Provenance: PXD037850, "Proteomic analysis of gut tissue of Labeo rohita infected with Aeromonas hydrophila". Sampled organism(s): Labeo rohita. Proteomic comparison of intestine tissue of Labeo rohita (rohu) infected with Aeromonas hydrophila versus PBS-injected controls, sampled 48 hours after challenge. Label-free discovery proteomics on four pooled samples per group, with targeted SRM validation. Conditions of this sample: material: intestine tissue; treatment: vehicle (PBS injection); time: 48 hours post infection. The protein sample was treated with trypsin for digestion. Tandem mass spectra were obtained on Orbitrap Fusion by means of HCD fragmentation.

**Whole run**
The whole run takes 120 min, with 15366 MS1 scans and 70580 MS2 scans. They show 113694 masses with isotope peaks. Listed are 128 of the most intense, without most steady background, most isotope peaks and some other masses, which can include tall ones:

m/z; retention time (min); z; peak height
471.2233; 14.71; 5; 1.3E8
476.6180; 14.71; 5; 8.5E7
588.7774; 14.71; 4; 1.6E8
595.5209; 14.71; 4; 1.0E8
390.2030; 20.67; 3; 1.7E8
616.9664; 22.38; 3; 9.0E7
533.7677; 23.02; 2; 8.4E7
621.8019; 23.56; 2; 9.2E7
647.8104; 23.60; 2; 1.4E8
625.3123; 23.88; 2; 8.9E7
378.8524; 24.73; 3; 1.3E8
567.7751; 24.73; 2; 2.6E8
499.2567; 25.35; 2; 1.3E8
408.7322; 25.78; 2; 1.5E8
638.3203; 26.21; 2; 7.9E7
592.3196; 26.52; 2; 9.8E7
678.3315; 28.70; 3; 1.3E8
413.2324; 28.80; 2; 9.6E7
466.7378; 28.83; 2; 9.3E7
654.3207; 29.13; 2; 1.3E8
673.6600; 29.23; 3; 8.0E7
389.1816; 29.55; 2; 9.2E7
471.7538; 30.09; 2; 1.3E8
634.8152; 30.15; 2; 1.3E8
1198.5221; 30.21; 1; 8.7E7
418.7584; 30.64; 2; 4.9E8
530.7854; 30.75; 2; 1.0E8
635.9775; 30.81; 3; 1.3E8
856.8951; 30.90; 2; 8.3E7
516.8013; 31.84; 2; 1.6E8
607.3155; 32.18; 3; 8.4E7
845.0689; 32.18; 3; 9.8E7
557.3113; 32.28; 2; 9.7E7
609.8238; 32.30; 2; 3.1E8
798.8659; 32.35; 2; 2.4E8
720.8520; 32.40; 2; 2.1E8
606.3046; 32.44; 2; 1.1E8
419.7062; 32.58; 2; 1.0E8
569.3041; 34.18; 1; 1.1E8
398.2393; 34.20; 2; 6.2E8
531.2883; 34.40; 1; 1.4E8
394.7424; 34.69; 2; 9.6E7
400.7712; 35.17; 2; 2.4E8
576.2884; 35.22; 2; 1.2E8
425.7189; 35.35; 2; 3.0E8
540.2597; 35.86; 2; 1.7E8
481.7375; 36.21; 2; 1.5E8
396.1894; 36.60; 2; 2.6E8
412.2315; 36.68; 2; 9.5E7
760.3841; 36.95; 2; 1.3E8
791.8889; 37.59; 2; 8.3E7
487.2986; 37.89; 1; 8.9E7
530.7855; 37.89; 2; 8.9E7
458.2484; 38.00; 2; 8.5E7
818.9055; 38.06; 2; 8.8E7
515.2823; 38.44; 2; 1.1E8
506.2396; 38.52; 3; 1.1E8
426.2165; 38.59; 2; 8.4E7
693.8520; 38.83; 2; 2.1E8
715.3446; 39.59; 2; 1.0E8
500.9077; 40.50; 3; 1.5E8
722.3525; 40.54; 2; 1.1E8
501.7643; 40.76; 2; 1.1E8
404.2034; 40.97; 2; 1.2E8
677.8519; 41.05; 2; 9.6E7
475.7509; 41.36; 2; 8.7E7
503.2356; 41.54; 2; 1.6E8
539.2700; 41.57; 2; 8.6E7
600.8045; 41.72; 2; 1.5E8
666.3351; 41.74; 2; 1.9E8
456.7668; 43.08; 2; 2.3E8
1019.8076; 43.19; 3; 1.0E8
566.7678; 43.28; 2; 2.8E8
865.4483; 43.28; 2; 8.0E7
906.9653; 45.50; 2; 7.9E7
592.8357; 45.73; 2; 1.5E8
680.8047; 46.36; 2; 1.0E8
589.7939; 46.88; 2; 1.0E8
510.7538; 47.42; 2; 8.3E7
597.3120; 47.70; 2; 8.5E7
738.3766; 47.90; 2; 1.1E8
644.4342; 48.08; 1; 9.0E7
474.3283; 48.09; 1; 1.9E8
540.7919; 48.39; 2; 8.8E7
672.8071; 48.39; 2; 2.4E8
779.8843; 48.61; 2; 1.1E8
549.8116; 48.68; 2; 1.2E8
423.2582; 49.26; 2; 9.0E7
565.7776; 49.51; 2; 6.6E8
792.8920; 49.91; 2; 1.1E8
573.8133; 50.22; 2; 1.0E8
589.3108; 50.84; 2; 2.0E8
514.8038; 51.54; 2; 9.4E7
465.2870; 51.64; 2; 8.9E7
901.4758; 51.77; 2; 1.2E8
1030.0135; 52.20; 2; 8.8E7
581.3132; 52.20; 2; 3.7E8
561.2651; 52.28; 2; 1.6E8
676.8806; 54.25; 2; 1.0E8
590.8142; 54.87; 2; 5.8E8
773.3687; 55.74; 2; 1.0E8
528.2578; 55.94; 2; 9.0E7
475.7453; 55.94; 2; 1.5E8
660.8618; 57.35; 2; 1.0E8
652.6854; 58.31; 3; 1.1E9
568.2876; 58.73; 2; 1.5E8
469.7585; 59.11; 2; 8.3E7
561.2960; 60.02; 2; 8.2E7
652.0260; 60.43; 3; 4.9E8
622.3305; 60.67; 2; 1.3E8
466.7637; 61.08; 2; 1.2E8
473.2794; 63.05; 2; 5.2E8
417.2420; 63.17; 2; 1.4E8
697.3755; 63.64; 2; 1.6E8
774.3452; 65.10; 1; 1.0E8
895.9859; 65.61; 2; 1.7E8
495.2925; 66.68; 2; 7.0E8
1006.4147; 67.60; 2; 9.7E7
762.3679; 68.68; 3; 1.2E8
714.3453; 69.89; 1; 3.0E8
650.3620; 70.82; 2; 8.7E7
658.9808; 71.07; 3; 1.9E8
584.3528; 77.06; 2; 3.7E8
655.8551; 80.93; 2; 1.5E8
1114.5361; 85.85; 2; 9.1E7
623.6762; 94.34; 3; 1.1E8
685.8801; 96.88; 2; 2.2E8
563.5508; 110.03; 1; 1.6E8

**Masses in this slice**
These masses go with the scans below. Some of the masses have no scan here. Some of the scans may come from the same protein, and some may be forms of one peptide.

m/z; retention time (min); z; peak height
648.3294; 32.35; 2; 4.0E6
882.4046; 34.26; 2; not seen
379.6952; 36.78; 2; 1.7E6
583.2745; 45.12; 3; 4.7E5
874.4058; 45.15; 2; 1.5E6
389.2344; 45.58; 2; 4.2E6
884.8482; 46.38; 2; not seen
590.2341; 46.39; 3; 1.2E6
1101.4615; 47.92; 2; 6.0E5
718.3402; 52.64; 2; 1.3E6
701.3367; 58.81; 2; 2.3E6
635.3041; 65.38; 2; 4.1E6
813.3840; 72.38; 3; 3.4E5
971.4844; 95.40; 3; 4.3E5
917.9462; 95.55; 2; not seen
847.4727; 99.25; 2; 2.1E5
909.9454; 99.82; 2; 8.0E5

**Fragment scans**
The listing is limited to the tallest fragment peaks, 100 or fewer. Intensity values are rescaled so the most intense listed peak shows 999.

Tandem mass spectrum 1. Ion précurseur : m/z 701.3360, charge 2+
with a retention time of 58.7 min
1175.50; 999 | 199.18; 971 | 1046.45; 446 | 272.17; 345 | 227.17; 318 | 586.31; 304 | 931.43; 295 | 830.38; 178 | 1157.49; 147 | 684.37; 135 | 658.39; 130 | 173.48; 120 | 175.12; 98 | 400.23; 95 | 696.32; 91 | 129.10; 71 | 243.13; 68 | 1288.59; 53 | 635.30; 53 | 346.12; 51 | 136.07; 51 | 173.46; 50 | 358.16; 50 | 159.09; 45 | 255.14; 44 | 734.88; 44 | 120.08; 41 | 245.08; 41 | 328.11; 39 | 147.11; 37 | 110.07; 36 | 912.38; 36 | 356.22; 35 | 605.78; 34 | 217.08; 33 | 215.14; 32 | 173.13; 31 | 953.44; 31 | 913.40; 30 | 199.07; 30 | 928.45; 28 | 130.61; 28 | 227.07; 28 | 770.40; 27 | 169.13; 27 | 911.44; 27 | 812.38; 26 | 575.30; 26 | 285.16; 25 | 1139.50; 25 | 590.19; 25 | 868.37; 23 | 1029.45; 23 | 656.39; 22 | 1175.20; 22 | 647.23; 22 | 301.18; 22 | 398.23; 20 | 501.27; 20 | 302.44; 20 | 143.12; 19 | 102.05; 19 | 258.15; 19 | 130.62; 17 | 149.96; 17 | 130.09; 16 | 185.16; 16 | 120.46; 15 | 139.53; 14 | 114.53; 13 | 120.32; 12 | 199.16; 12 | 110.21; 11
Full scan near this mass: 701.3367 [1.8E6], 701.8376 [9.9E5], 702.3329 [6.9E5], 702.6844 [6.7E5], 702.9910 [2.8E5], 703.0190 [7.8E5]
Candidate: LIEDTEDWQPR, probability 0.99
Source protein: PDZ and LIM domain 7 isoform X1 (ROHU_018839, A0A498N7X2)
Identified fragments: 1175.50 is y9, 199.18 is a2, 1046.45 is y8, 272.17 is y2, 227.17 is b2, 586.31 is y4, 931.43 is y7, 830.38 is y6, 1157.49 is y9-18, 175.12 is y1, 400.23 is y3, 243.13 is IE internal, 1288.59 is y10, 346.12 is EDT internal, 358.16 is IED internal, 159.09 is immonium W, 255.14 is y2-17, 245.08 is ED internal, 356.22 is b3, 217.08 is DT internal, 215.14 is IE-28 internal, 913.40 is y7-18, 199.07 is DT-18 internal, 227.07 is ED-18 internal, 102.05 is immonium E

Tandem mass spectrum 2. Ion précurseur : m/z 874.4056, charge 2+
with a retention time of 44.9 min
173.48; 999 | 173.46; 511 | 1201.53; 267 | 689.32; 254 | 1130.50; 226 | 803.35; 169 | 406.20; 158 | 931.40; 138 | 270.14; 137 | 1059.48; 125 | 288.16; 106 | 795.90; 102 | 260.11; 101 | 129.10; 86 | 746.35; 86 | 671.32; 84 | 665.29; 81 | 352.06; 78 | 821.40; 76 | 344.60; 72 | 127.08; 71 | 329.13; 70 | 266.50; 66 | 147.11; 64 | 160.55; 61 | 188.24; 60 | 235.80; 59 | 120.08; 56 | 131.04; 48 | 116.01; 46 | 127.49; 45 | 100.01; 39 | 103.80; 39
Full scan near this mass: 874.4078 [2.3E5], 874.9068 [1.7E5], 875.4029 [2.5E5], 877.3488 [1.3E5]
Candidate: SSIMQAAQQNPADSSGR, probability 0.99
Source protein: PDZ and LIM domain 7 isoform X1 (ROHU_018839, A0A498N7X2)
Identified fragments: 1201.53 is y12, 689.32 is b7, 1130.50 is y11, 803.35 is y8, 406.20 is y4, 931.40 is y9, 270.14 is b3-18, 1059.48 is b10, 288.16 is b3, 671.32 is b7-18

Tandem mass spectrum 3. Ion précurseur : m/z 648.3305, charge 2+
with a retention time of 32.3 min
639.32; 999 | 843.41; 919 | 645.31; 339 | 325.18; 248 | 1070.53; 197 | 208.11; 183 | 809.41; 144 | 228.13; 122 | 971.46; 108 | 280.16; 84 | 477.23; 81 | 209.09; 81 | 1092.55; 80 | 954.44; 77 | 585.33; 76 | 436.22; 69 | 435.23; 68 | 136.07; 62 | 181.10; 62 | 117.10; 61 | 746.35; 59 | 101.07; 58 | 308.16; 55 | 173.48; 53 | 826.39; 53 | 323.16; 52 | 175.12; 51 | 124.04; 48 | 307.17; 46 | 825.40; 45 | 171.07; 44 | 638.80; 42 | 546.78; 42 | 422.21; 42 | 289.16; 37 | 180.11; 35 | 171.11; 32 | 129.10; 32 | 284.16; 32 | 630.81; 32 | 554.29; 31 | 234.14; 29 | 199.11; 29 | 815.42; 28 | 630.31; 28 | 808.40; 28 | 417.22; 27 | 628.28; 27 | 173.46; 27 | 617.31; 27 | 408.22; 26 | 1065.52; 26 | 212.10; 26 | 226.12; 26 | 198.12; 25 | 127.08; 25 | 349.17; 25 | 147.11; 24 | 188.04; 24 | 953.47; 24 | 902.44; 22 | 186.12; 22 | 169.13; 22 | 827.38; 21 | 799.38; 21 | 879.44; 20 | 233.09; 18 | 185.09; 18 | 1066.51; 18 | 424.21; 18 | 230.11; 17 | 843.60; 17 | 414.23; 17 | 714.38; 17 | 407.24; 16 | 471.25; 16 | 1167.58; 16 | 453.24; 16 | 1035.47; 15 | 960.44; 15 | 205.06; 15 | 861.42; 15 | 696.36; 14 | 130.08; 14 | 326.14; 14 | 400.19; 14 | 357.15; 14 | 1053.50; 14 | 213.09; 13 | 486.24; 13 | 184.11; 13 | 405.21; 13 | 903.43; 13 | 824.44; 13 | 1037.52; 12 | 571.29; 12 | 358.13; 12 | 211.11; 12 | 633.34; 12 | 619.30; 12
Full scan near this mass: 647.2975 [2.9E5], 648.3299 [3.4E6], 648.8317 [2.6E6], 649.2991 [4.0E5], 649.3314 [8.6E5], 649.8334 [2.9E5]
Candidate: QPVQPTPMQNR, probability 0.99
Source protein: PDZ and LIM domain 7 isoform X1 (ROHU_018839, A0A498N7X2)
Identified fragments: 639.32 is precursor-18^2, 843.41 is y7, 645.31 is y5, 325.18 is b3, 1070.53 is y9, 208.11 is b2-18, 228.13 is VQ internal, 971.46 is y8, 477.23 is y8-18^2, 209.09 is b2-17, 954.44 is y8-17, 436.22 is b4-17, 435.23 is b4-18, 181.10 is PT-18 internal, 746.35 is y6, 101.07 is a1, 308.16 is b3-17, 826.39 is y7-17, 323.16 is y5^2, 175.12 is y1, 307.17 is b3-18, 825.40 is y7-18, 422.21 is y7^2, 289.16 is y2, 171.11 is PT-28 internal, 199.11 is PT internal, 417.22 is y3, 628.28 is y5-17, 226.12 is b2, 198.12 is a2, 879.44 is b8, 424.21 is QPTP internal, 1167.58 is y10, 453.24 is b4, 861.42 is b8-18, 400.19 is y3-17, 357.15 is PMQ internal, 1053.50 is y9-17, 633.34 is b6-18
Probably co-isolated: QTYSTEPNNLK [z=2] - 147.11 is y1, 230.11 is b2, 585.33 is y5, 714.38 is y6, 815.42 is y7, 902.44 is y8

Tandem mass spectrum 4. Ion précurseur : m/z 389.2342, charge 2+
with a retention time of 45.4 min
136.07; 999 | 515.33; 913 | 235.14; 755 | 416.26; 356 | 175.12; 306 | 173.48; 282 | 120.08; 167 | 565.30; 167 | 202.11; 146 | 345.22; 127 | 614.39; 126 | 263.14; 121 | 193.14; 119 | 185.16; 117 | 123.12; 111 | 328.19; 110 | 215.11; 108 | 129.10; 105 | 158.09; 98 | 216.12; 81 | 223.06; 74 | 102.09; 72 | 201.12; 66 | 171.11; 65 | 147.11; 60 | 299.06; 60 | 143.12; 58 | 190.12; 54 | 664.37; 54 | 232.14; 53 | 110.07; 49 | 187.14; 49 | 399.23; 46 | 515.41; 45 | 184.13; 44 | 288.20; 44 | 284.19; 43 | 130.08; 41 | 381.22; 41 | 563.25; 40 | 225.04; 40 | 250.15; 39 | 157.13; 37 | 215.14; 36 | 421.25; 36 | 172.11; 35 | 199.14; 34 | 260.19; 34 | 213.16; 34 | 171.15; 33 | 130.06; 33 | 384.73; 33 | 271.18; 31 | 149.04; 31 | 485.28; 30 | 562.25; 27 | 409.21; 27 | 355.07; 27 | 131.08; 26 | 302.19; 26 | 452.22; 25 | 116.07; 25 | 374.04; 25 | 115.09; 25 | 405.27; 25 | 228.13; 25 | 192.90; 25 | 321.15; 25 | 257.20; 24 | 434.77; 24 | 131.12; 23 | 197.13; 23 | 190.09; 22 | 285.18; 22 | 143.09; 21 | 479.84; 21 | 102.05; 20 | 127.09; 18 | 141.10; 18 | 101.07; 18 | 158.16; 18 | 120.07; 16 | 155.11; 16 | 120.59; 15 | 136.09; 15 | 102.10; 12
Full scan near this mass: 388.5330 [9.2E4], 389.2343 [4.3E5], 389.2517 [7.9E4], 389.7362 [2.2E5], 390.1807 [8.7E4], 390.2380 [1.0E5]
Candidate: YVVALGR, probability 0.99
Source protein: PDZ and LIM domain 7 isoform X1 (ROHU_018839, A0A498N7X2)
Identified fragments: 136.07 is immonium Y, 515.33 is y5, 235.14 is a2, 416.26 is y4, 175.12 is y1, 345.22 is y3, 614.39 is y6, 263.14 is b2, 328.19 is y3-17, 215.11 is y2-17, 158.09 is y1-17, 171.11 is VA internal, 143.12 is VA-28 internal, 232.14 is y2, 399.23 is y4-17, 199.14 is VV internal, 171.15 is VV-28 internal

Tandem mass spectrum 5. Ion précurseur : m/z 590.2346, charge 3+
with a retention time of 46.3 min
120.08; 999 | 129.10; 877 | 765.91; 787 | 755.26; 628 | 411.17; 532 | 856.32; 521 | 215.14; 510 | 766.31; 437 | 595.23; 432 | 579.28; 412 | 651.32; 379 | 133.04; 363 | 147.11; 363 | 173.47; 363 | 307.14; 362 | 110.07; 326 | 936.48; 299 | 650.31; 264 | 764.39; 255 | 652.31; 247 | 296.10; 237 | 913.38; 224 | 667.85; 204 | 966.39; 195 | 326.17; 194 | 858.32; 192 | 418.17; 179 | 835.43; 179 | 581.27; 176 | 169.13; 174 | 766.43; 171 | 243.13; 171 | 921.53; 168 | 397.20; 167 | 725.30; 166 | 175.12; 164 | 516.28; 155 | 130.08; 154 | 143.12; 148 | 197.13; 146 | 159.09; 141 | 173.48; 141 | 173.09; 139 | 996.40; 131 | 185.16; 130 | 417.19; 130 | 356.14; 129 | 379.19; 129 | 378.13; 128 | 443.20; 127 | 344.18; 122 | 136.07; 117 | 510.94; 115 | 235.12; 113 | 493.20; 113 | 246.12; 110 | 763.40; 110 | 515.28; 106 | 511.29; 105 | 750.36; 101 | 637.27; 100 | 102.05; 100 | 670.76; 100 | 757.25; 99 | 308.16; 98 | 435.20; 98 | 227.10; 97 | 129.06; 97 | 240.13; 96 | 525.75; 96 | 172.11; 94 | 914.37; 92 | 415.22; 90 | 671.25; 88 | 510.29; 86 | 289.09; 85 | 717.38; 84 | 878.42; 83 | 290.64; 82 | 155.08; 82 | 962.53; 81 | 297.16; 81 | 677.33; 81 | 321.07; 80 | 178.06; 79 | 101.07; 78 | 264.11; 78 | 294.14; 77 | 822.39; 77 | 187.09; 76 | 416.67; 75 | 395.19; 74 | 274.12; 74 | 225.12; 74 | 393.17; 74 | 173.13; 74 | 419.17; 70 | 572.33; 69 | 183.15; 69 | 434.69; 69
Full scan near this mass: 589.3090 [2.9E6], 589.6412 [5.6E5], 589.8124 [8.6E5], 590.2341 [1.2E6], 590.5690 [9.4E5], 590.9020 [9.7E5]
Candidate: SWHPEEFTC(cam)C(cam)QC(cam)K, probability 0.99
Source protein: PDZ and LIM domain 7 isoform X1 (ROHU_018839, A0A498N7X2)
Identified fragments: 120.08 is immonium F, 129.10 is y1-18, 755.26 is y5, 411.17 is b3, 766.31 is b6, 595.23 is y4, 133.04 is immonium C(cam), 147.11 is y1, 307.14 is y2, 110.07 is immonium H, 913.38 is b7, 418.17 is y3-17, 130.08 is y1-17, 159.09 is immonium W, 996.40 is b8-18, 417.19 is y3-18, 356.14 is PEE internal, 378.13 is y5^2, 493.20 is HPEE internal, 246.12 is a2, 637.27 is b5, 102.05 is immonium E, 435.20 is y3, 671.25 is y10-17^2, 101.07 is immonium Q, 274.12 is b2, 393.17 is b3-18
Probably co-isolated: EITALAPSTM(ox)K [z=2] - 243.13 is b2, 294.14 is y2, 344.18 is b3, 415.22 is b4, 579.28 is y5, 650.31 is y6, 763.40 is y7

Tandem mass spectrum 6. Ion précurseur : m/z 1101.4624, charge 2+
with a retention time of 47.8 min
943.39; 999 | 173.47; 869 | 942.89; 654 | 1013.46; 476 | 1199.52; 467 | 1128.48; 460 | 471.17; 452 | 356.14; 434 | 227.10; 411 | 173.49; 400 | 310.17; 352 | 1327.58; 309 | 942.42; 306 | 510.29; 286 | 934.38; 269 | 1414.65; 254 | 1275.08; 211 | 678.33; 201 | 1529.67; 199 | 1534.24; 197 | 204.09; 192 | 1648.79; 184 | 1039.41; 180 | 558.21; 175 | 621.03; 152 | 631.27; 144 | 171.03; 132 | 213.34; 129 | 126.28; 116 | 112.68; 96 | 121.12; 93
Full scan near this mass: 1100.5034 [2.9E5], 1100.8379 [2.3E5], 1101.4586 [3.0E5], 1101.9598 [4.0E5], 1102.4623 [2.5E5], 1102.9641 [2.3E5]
Candidate: ESTPEEDSQADASNC(cam)ASLYK, probability 0.99
Source protein: Major facilitator superfamily domain-containing 8 isoform X1 (ROHU_033184, A0A498LBK3)
Identified fragments: 943.39 is y17^2 M+1, 942.89 is y17^2, 1013.46 is y9, 1199.52 is y11, 1128.48 is y10, 471.17 is PEED internal, 356.14 is PEE internal, 227.10 is PE internal, 310.17 is y2, 1327.58 is y12, 942.42 is y8, 510.29 is y4, 934.38 is y17-17^2

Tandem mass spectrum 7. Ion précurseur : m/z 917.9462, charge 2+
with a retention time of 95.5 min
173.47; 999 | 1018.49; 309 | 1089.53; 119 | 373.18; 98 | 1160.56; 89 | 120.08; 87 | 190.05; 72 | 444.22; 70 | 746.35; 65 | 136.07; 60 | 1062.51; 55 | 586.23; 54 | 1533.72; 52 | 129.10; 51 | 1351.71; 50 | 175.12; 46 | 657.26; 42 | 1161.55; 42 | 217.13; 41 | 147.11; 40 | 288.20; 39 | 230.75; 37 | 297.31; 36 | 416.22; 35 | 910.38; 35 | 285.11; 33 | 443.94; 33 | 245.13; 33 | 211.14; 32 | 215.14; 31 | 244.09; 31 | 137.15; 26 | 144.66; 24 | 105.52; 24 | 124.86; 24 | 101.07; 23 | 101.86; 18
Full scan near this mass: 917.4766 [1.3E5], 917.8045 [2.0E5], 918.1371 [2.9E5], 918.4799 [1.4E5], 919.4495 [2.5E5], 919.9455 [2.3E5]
Candidate: (ac)-M(ox)LPFQAAPGQFGDEIR, probability 0.90
Source protein: Major facilitator superfamily domain-containing 8 isoform X1 (ROHU_033184, A0A498LBK3)
Identified fragments: 1018.49 is y9, 1089.53 is y10, 373.18 is PFQ internal, 1160.56 is y11, 120.08 is immonium F, 190.05 is b1, 444.22 is PFQA internal, 746.35 is b6, 175.12 is y1, 288.20 is y2, 101.07 is immonium Q

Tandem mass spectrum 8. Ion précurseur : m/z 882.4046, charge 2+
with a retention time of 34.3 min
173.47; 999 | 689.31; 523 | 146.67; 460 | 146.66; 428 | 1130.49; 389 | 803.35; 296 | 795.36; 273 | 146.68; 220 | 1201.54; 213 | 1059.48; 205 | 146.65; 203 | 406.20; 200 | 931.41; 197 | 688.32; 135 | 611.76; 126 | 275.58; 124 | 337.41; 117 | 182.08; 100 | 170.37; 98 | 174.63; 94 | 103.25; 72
Relative to scan 2, the neutral mass is about 16.00 Da heavier. The peaks in common include that scan's y4, y8, y9, y11 and y12.
Candidate: SSIM(ox)QAAQQNPADSSGR, probability 0.90
Source protein: PDZ and LIM domain 7 isoform X1 (ROHU_018839, A0A498N7X2)
Identified fragments: 689.31 is y7, 1130.49 is y11, 803.35 is y8, 795.36 is y15^2, 1201.54 is y12, 1059.48 is y10, 406.20 is y4, 931.41 is y9

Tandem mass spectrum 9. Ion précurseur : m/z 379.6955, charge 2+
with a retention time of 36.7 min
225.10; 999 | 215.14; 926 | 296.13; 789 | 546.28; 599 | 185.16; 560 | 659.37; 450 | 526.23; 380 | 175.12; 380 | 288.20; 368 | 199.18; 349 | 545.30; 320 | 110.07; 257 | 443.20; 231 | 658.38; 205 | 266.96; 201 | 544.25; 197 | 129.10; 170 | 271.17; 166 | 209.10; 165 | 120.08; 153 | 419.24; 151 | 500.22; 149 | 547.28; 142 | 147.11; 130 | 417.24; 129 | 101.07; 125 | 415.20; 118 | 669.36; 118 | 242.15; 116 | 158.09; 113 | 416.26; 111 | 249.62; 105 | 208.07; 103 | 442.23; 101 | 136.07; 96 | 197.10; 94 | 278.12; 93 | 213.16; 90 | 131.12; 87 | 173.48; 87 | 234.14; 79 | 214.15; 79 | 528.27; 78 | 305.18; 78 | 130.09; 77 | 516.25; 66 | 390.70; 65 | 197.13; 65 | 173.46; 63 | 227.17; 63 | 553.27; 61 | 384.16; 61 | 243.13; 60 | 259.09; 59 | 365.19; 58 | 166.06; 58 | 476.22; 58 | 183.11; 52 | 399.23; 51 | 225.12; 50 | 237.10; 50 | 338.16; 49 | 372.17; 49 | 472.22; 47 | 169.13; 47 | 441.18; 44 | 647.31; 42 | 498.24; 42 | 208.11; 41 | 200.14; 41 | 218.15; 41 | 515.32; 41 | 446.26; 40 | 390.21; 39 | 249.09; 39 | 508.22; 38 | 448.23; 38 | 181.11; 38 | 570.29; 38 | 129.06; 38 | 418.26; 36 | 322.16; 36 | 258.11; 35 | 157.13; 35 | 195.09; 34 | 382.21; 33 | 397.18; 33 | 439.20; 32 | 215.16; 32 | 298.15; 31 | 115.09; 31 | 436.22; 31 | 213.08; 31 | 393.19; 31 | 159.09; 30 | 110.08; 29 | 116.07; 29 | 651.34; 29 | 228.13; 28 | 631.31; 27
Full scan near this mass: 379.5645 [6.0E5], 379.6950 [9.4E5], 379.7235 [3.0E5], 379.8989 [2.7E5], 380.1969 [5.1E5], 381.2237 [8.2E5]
Candidate: SHAFTPV, probability 0.65 / none of these, probability 0.35
Source protein: PDZ and LIM domain 7 isoform X1 (ROHU_018839, A0A498N7X2), if the peptide is right
Identified fragments: 225.10 is b2, 215.14 is y2, 296.13 is b3, 526.23 is b5-18, 110.07 is immonium H, 443.20 is b4, 544.25 is b5, 120.08 is immonium F, 415.20 is a4, 197.10 is a2, 278.12 is b3-18, 516.25 is a5, 197.13 is y2-18

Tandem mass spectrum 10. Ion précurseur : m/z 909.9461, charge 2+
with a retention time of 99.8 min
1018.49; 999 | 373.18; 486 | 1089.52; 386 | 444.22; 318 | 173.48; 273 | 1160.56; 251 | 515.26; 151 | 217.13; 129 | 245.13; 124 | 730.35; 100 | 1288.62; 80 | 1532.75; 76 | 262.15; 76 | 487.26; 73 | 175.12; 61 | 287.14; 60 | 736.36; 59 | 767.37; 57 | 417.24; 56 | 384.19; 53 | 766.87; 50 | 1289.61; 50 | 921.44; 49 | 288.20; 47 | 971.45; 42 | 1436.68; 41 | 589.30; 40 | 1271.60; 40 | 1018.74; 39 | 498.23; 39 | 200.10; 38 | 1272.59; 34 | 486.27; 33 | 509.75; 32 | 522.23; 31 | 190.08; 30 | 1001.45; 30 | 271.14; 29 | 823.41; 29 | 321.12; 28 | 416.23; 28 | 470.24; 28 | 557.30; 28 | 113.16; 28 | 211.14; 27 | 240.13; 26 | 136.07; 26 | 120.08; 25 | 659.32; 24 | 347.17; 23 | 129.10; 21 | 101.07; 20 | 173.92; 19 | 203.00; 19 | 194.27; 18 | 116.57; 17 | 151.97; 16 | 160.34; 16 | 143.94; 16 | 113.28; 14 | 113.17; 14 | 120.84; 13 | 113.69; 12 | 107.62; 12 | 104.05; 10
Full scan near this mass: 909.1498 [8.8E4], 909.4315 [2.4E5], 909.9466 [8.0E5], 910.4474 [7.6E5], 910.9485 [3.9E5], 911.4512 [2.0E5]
Relative to scan 7, this peptide measures about 16.00 Da lighter. The peaks in common include scan 7's y1, y2, y9, y10 and y11. Moved by the same mass: scan 7's b6 to 730.35.
Candidate: (ac)-MLPFQAAPGQFGDEIR, probability 0.99
Source protein: Major facilitator superfamily domain-containing 8 isoform X1 (ROHU_033184, A0A498LBK3)
Identified fragments: 1018.49 is y9, 373.18 is PFQ internal, 1089.52 is y10, 444.22 is PFQA internal, 1160.56 is y11, 515.26 is PFQAA internal, 217.13 is PF-28 internal, 245.13 is PF internal, 730.35 is b6, 1288.62 is y12, 1532.75 is y14, 175.12 is y1, 287.14 is b2, 736.36 is y6, 767.37 is y14^2 M+1, 417.24 is y3, 384.19 is b3, 766.87 is y14^2, 921.44 is y8, 288.20 is y2, 1271.60 is y12-17, 200.10 is QA internal, 509.75 is y9^2, 1001.45 is y9-17, 271.14 is QAA internal, 823.41 is y15^2, 211.14 is LP internal, 240.13 is AAP internal, 120.08 is immonium F, 659.32 is b5, 347.17 is FQA internal, 101.07 is immonium Q, 104.05 is immonium M

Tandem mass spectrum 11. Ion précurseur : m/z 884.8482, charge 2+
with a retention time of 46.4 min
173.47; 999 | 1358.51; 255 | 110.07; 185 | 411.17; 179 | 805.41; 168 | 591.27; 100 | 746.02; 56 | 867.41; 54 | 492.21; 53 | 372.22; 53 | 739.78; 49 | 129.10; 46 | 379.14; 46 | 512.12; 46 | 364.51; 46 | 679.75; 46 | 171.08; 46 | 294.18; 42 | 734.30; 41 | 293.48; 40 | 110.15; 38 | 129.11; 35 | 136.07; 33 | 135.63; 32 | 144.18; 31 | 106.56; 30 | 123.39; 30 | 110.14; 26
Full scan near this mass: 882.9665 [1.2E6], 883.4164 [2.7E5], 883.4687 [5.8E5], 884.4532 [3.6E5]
Candidate: SWHPEEFTC(cam)C(cam)QC(cam)K, probability 0.60 / none of these, probability 0.40
Source protein: PDZ and LIM domain 7 isoform X1 (ROHU_018839, A0A498N7X2), if the peptide is right
Identified fragments: 1358.51 is y10, 110.07 is immonium H, 411.17 is b3, 739.78 is y11-17^2, 129.10 is y1-18

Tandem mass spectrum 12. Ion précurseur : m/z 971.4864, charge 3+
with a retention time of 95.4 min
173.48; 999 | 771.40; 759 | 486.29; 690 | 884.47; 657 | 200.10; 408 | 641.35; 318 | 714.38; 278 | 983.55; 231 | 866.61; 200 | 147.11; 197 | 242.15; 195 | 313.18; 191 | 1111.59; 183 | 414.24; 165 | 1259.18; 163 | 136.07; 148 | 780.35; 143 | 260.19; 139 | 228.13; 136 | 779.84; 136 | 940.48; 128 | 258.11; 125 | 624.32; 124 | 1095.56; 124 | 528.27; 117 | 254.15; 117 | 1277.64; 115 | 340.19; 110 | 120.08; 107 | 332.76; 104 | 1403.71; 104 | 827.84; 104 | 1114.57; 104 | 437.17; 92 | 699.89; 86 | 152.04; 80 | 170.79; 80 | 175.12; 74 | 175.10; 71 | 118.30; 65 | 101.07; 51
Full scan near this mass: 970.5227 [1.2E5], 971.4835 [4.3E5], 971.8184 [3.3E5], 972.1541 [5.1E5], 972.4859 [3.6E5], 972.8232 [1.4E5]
Candidate: AQITNINEGEETQEMLQVLGPMPELK, probability 0.90
Source protein: Major facilitator superfamily domain-containing 8 isoform X1 (ROHU_033184, A0A498LBK3)
Identified fragments: 771.40 is y7, 486.29 is y4, 884.47 is y8, 200.10 is b2, 641.35 is b6, 714.38 is y6, 983.55 is y9, 147.11 is y1, 242.15 is QI internal, 313.18 is b3, 414.24 is b4, 260.19 is y2, 228.13 is NI internal, 258.11 is QE internal, 624.32 is b6-17, 528.27 is b5, 101.07 is immonium Q

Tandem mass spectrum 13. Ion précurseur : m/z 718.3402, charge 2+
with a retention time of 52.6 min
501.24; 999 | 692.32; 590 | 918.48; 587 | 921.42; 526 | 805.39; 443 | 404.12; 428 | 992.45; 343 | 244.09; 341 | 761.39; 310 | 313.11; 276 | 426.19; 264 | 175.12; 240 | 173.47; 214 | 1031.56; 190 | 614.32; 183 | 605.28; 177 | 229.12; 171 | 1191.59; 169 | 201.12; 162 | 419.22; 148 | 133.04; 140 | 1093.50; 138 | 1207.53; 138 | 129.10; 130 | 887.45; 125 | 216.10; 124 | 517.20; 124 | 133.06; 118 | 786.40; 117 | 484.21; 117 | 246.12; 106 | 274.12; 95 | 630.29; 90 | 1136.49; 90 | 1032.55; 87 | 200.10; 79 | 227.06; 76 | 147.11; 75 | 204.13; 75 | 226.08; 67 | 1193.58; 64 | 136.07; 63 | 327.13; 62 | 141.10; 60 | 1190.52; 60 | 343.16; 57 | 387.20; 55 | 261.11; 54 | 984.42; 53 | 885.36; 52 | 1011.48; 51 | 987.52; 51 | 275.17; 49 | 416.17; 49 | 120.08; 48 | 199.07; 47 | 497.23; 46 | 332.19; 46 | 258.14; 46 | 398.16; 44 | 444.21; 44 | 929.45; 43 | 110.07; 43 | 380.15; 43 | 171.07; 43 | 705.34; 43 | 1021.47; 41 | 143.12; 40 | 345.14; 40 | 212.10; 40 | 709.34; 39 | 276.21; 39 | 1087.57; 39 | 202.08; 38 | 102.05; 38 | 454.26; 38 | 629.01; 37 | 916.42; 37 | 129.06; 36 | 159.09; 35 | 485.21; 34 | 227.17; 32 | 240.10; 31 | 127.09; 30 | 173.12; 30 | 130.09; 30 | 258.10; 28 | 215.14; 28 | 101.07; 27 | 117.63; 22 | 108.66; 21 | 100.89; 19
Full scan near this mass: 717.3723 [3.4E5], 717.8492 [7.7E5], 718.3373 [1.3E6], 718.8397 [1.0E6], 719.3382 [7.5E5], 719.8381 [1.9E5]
Candidate: VENTAC(cam)FIPNDR, probability 0.90
Source protein: PDZ and LIM domain 7 isoform X1 (ROHU_018839, A0A498N7X2)
Identified fragments: 501.24 is y4, 921.42 is y7, 992.45 is y8, 761.39 is y6, 426.19 is b4-18, 175.12 is y1, 614.32 is y5, 229.12 is b2, 201.12 is a2, 133.04 is immonium C(cam), 1093.50 is y9, 1207.53 is y10, 484.21 is y4-17, 327.13 is PND internal, 1190.52 is y10-17, 343.16 is b3, 416.17 is ENTA internal, 120.08 is immonium F, 497.23 is b5-18, 444.21 is b4, 345.14 is ENT internal, 102.05 is immonium E

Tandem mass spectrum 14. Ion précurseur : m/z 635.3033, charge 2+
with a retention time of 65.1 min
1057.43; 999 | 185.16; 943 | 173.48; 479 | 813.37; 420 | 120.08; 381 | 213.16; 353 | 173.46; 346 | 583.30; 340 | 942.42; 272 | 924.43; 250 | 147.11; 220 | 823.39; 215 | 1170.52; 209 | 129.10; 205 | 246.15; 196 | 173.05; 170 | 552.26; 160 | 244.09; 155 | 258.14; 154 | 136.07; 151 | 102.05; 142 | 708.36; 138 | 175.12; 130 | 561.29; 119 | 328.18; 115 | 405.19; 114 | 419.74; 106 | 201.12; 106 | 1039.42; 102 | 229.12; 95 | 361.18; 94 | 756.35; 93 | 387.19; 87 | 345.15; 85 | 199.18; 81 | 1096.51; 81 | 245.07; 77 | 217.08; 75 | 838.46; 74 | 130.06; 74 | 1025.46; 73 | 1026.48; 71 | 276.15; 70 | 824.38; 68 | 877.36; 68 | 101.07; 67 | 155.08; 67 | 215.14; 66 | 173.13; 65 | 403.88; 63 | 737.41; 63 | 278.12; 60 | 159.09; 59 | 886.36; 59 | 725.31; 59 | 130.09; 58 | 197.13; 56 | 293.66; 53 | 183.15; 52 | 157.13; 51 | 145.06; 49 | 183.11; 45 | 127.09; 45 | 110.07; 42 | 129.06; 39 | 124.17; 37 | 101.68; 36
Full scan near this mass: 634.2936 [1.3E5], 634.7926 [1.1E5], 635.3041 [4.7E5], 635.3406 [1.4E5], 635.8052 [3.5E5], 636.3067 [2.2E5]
Candidate: VLDEGGFFEEK, probability 0.99
Source protein: PDZ and LIM domain 7 isoform X1 (ROHU_018839, A0A498N7X2)
Identified fragments: 1057.43 is y9, 185.16 is a2, 813.37 is y7, 120.08 is immonium F, 213.16 is b2, 942.42 is y8, 147.11 is y1, 1170.52 is y10, 129.10 is y1-18, 552.26 is y4, 244.09 is EGG internal, 258.14 is y2-18, 102.05 is immonium E, 328.18 is b3, 405.19 is y3, 201.12 is LD-28 internal, 1039.42 is y9-18, 229.12 is LD internal, 756.35 is y6, 387.19 is y3-18, 245.07 is DE internal, 217.08 is DE-28 internal, 276.15 is y2, 130.09 is y1-17

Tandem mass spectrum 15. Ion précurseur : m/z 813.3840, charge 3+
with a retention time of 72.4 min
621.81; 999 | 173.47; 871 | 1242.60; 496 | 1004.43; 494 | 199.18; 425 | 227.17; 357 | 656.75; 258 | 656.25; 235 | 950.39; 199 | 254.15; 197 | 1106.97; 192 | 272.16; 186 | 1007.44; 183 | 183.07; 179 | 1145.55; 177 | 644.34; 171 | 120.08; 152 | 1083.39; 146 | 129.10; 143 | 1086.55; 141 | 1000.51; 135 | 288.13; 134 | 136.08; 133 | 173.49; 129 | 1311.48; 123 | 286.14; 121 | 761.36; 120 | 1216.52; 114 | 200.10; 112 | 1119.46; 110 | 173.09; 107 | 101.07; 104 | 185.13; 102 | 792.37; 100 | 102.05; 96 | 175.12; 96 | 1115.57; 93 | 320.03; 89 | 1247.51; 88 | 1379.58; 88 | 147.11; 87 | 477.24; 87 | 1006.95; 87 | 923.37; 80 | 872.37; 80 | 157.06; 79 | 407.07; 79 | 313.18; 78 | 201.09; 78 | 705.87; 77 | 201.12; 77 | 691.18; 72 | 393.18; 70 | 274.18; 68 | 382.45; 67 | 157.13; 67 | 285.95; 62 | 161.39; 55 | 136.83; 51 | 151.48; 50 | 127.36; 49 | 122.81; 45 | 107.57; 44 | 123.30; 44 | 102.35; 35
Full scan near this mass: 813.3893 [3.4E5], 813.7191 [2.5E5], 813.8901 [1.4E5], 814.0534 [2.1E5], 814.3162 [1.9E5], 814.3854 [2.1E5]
Candidate: ILAQLTGTDFMQDPDDENMKR, probability 0.90
Source protein: PDZ and LIM domain 7 isoform X1 (ROHU_018839, A0A498N7X2)
Identified fragments: 1004.43 is y8, 199.18 is a2, 227.17 is b2, 950.39 is y16^2, 254.15 is LTG-18 internal, 272.16 is LTG internal, 120.08 is immonium F, 1119.46 is y9, 101.07 is immonium Q, 792.37 is y6, 102.05 is immonium E, 175.12 is y1, 1247.51 is y10, 1006.95 is y17^2, 313.18 is LAQ internal

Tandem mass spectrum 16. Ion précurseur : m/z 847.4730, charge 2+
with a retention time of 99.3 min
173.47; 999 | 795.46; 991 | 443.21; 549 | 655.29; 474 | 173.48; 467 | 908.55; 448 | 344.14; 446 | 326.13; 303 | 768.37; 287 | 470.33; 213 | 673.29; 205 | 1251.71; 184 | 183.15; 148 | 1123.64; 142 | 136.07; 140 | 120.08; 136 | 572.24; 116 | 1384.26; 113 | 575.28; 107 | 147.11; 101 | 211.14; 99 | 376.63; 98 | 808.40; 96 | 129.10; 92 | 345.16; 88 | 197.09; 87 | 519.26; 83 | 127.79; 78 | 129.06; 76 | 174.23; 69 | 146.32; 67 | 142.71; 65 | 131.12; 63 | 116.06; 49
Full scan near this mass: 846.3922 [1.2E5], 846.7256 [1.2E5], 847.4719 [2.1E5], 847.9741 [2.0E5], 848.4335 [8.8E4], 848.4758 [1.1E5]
Candidate: (ac)-ATEVETLLPNNPLLK, probability 0.99
Source protein: La-related 1 isoform X1 (ROHU_036328, A0A498N3C1)
Identified fragments: 795.46 is y7, 443.21 is b4, 655.29 is b6-18, 908.55 is y8, 344.14 is b3, 326.13 is b3-18, 768.37 is b7-18, 470.33 is y4, 673.29 is b6, 1251.71 is y11, 183.15 is LP-28 internal, 572.24 is b5, 147.11 is y1, 211.14 is LP internal, 129.10 is y1-18, 197.09 is b2-18

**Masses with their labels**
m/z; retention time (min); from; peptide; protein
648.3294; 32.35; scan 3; QPVQPTPMQNR; PDZ and LIM domain 7 isoform X1 (A0A498N7X2)
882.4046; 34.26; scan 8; SSIM(ox)QAAQQNPADSSGR; PDZ and LIM domain 7 isoform X1 (A0A498N7X2)
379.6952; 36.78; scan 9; SHAFTPV (uncertain); PDZ and LIM domain 7 isoform X1 (A0A498N7X2), if the peptide is right
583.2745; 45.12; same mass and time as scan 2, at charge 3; SSIMQAAQQNPADSSGR; PDZ and LIM domain 7 isoform X1 (A0A498N7X2)
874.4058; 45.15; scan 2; SSIMQAAQQNPADSSGR; PDZ and LIM domain 7 isoform X1 (A0A498N7X2)
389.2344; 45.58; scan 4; YVVALGR; PDZ and LIM domain 7 isoform X1 (A0A498N7X2)
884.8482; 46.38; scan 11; SWHPEEFTC(cam)C(cam)QC(cam)K (uncertain); PDZ and LIM domain 7 isoform X1 (A0A498N7X2), if the peptide is right
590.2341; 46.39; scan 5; SWHPEEFTC(cam)C(cam)QC(cam)K; PDZ and LIM domain 7 isoform X1 (A0A498N7X2)
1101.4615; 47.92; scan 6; ESTPEEDSQADASNC(cam)ASLYK; Major facilitator superfamily domain-containing 8 isoform X1 (A0A498LBK3)
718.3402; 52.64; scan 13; VENTAC(cam)FIPNDR; PDZ and LIM domain 7 isoform X1 (A0A498N7X2)
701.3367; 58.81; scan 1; LIEDTEDWQPR; PDZ and LIM domain 7 isoform X1 (A0A498N7X2)
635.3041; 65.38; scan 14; VLDEGGFFEEK; PDZ and LIM domain 7 isoform X1 (A0A498N7X2)
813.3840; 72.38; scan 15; ILAQLTGTDFMQDPDDENMKR; PDZ and LIM domain 7 isoform X1 (A0A498N7X2)
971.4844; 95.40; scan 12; AQITNINEGEETQEMLQVLGPMPELK; Major facilitator superfamily domain-containing 8 isoform X1 (A0A498LBK3)
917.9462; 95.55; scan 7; (ac)-M(ox)LPFQAAPGQFGDEIR; Major facilitator superfamily domain-containing 8 isoform X1 (A0A498LBK3)
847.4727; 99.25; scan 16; (ac)-ATEVETLLPNNPLLK; La-related 1 isoform X1 (A0A498N3C1)
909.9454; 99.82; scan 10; (ac)-MLPFQAAPGQFGDEIR; Major facilitator superfamily domain-containing 8 isoform X1 (A0A498LBK3)

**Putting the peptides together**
- Scans 1, 2, 3, 4, 5, 8, 13, 14 and 15: 8 peptides of PDZ and LIM domain 7 isoform X1 (ROHU_018839, A0A498N7X2). These scans cover residues 3-14, 19-29, 40-60, 123-150, 165-184 and 186-196 of its 329 residues. Scans 9 and 11 may belong here too.
- Scans 6, 7, 10 and 12: 3 peptides of Major facilitator superfamily domain-containing 8 isoform X1 (ROHU_033184, A0A498LBK3). These scans cover residues 1-16 and 130-175 of its 1061 residues.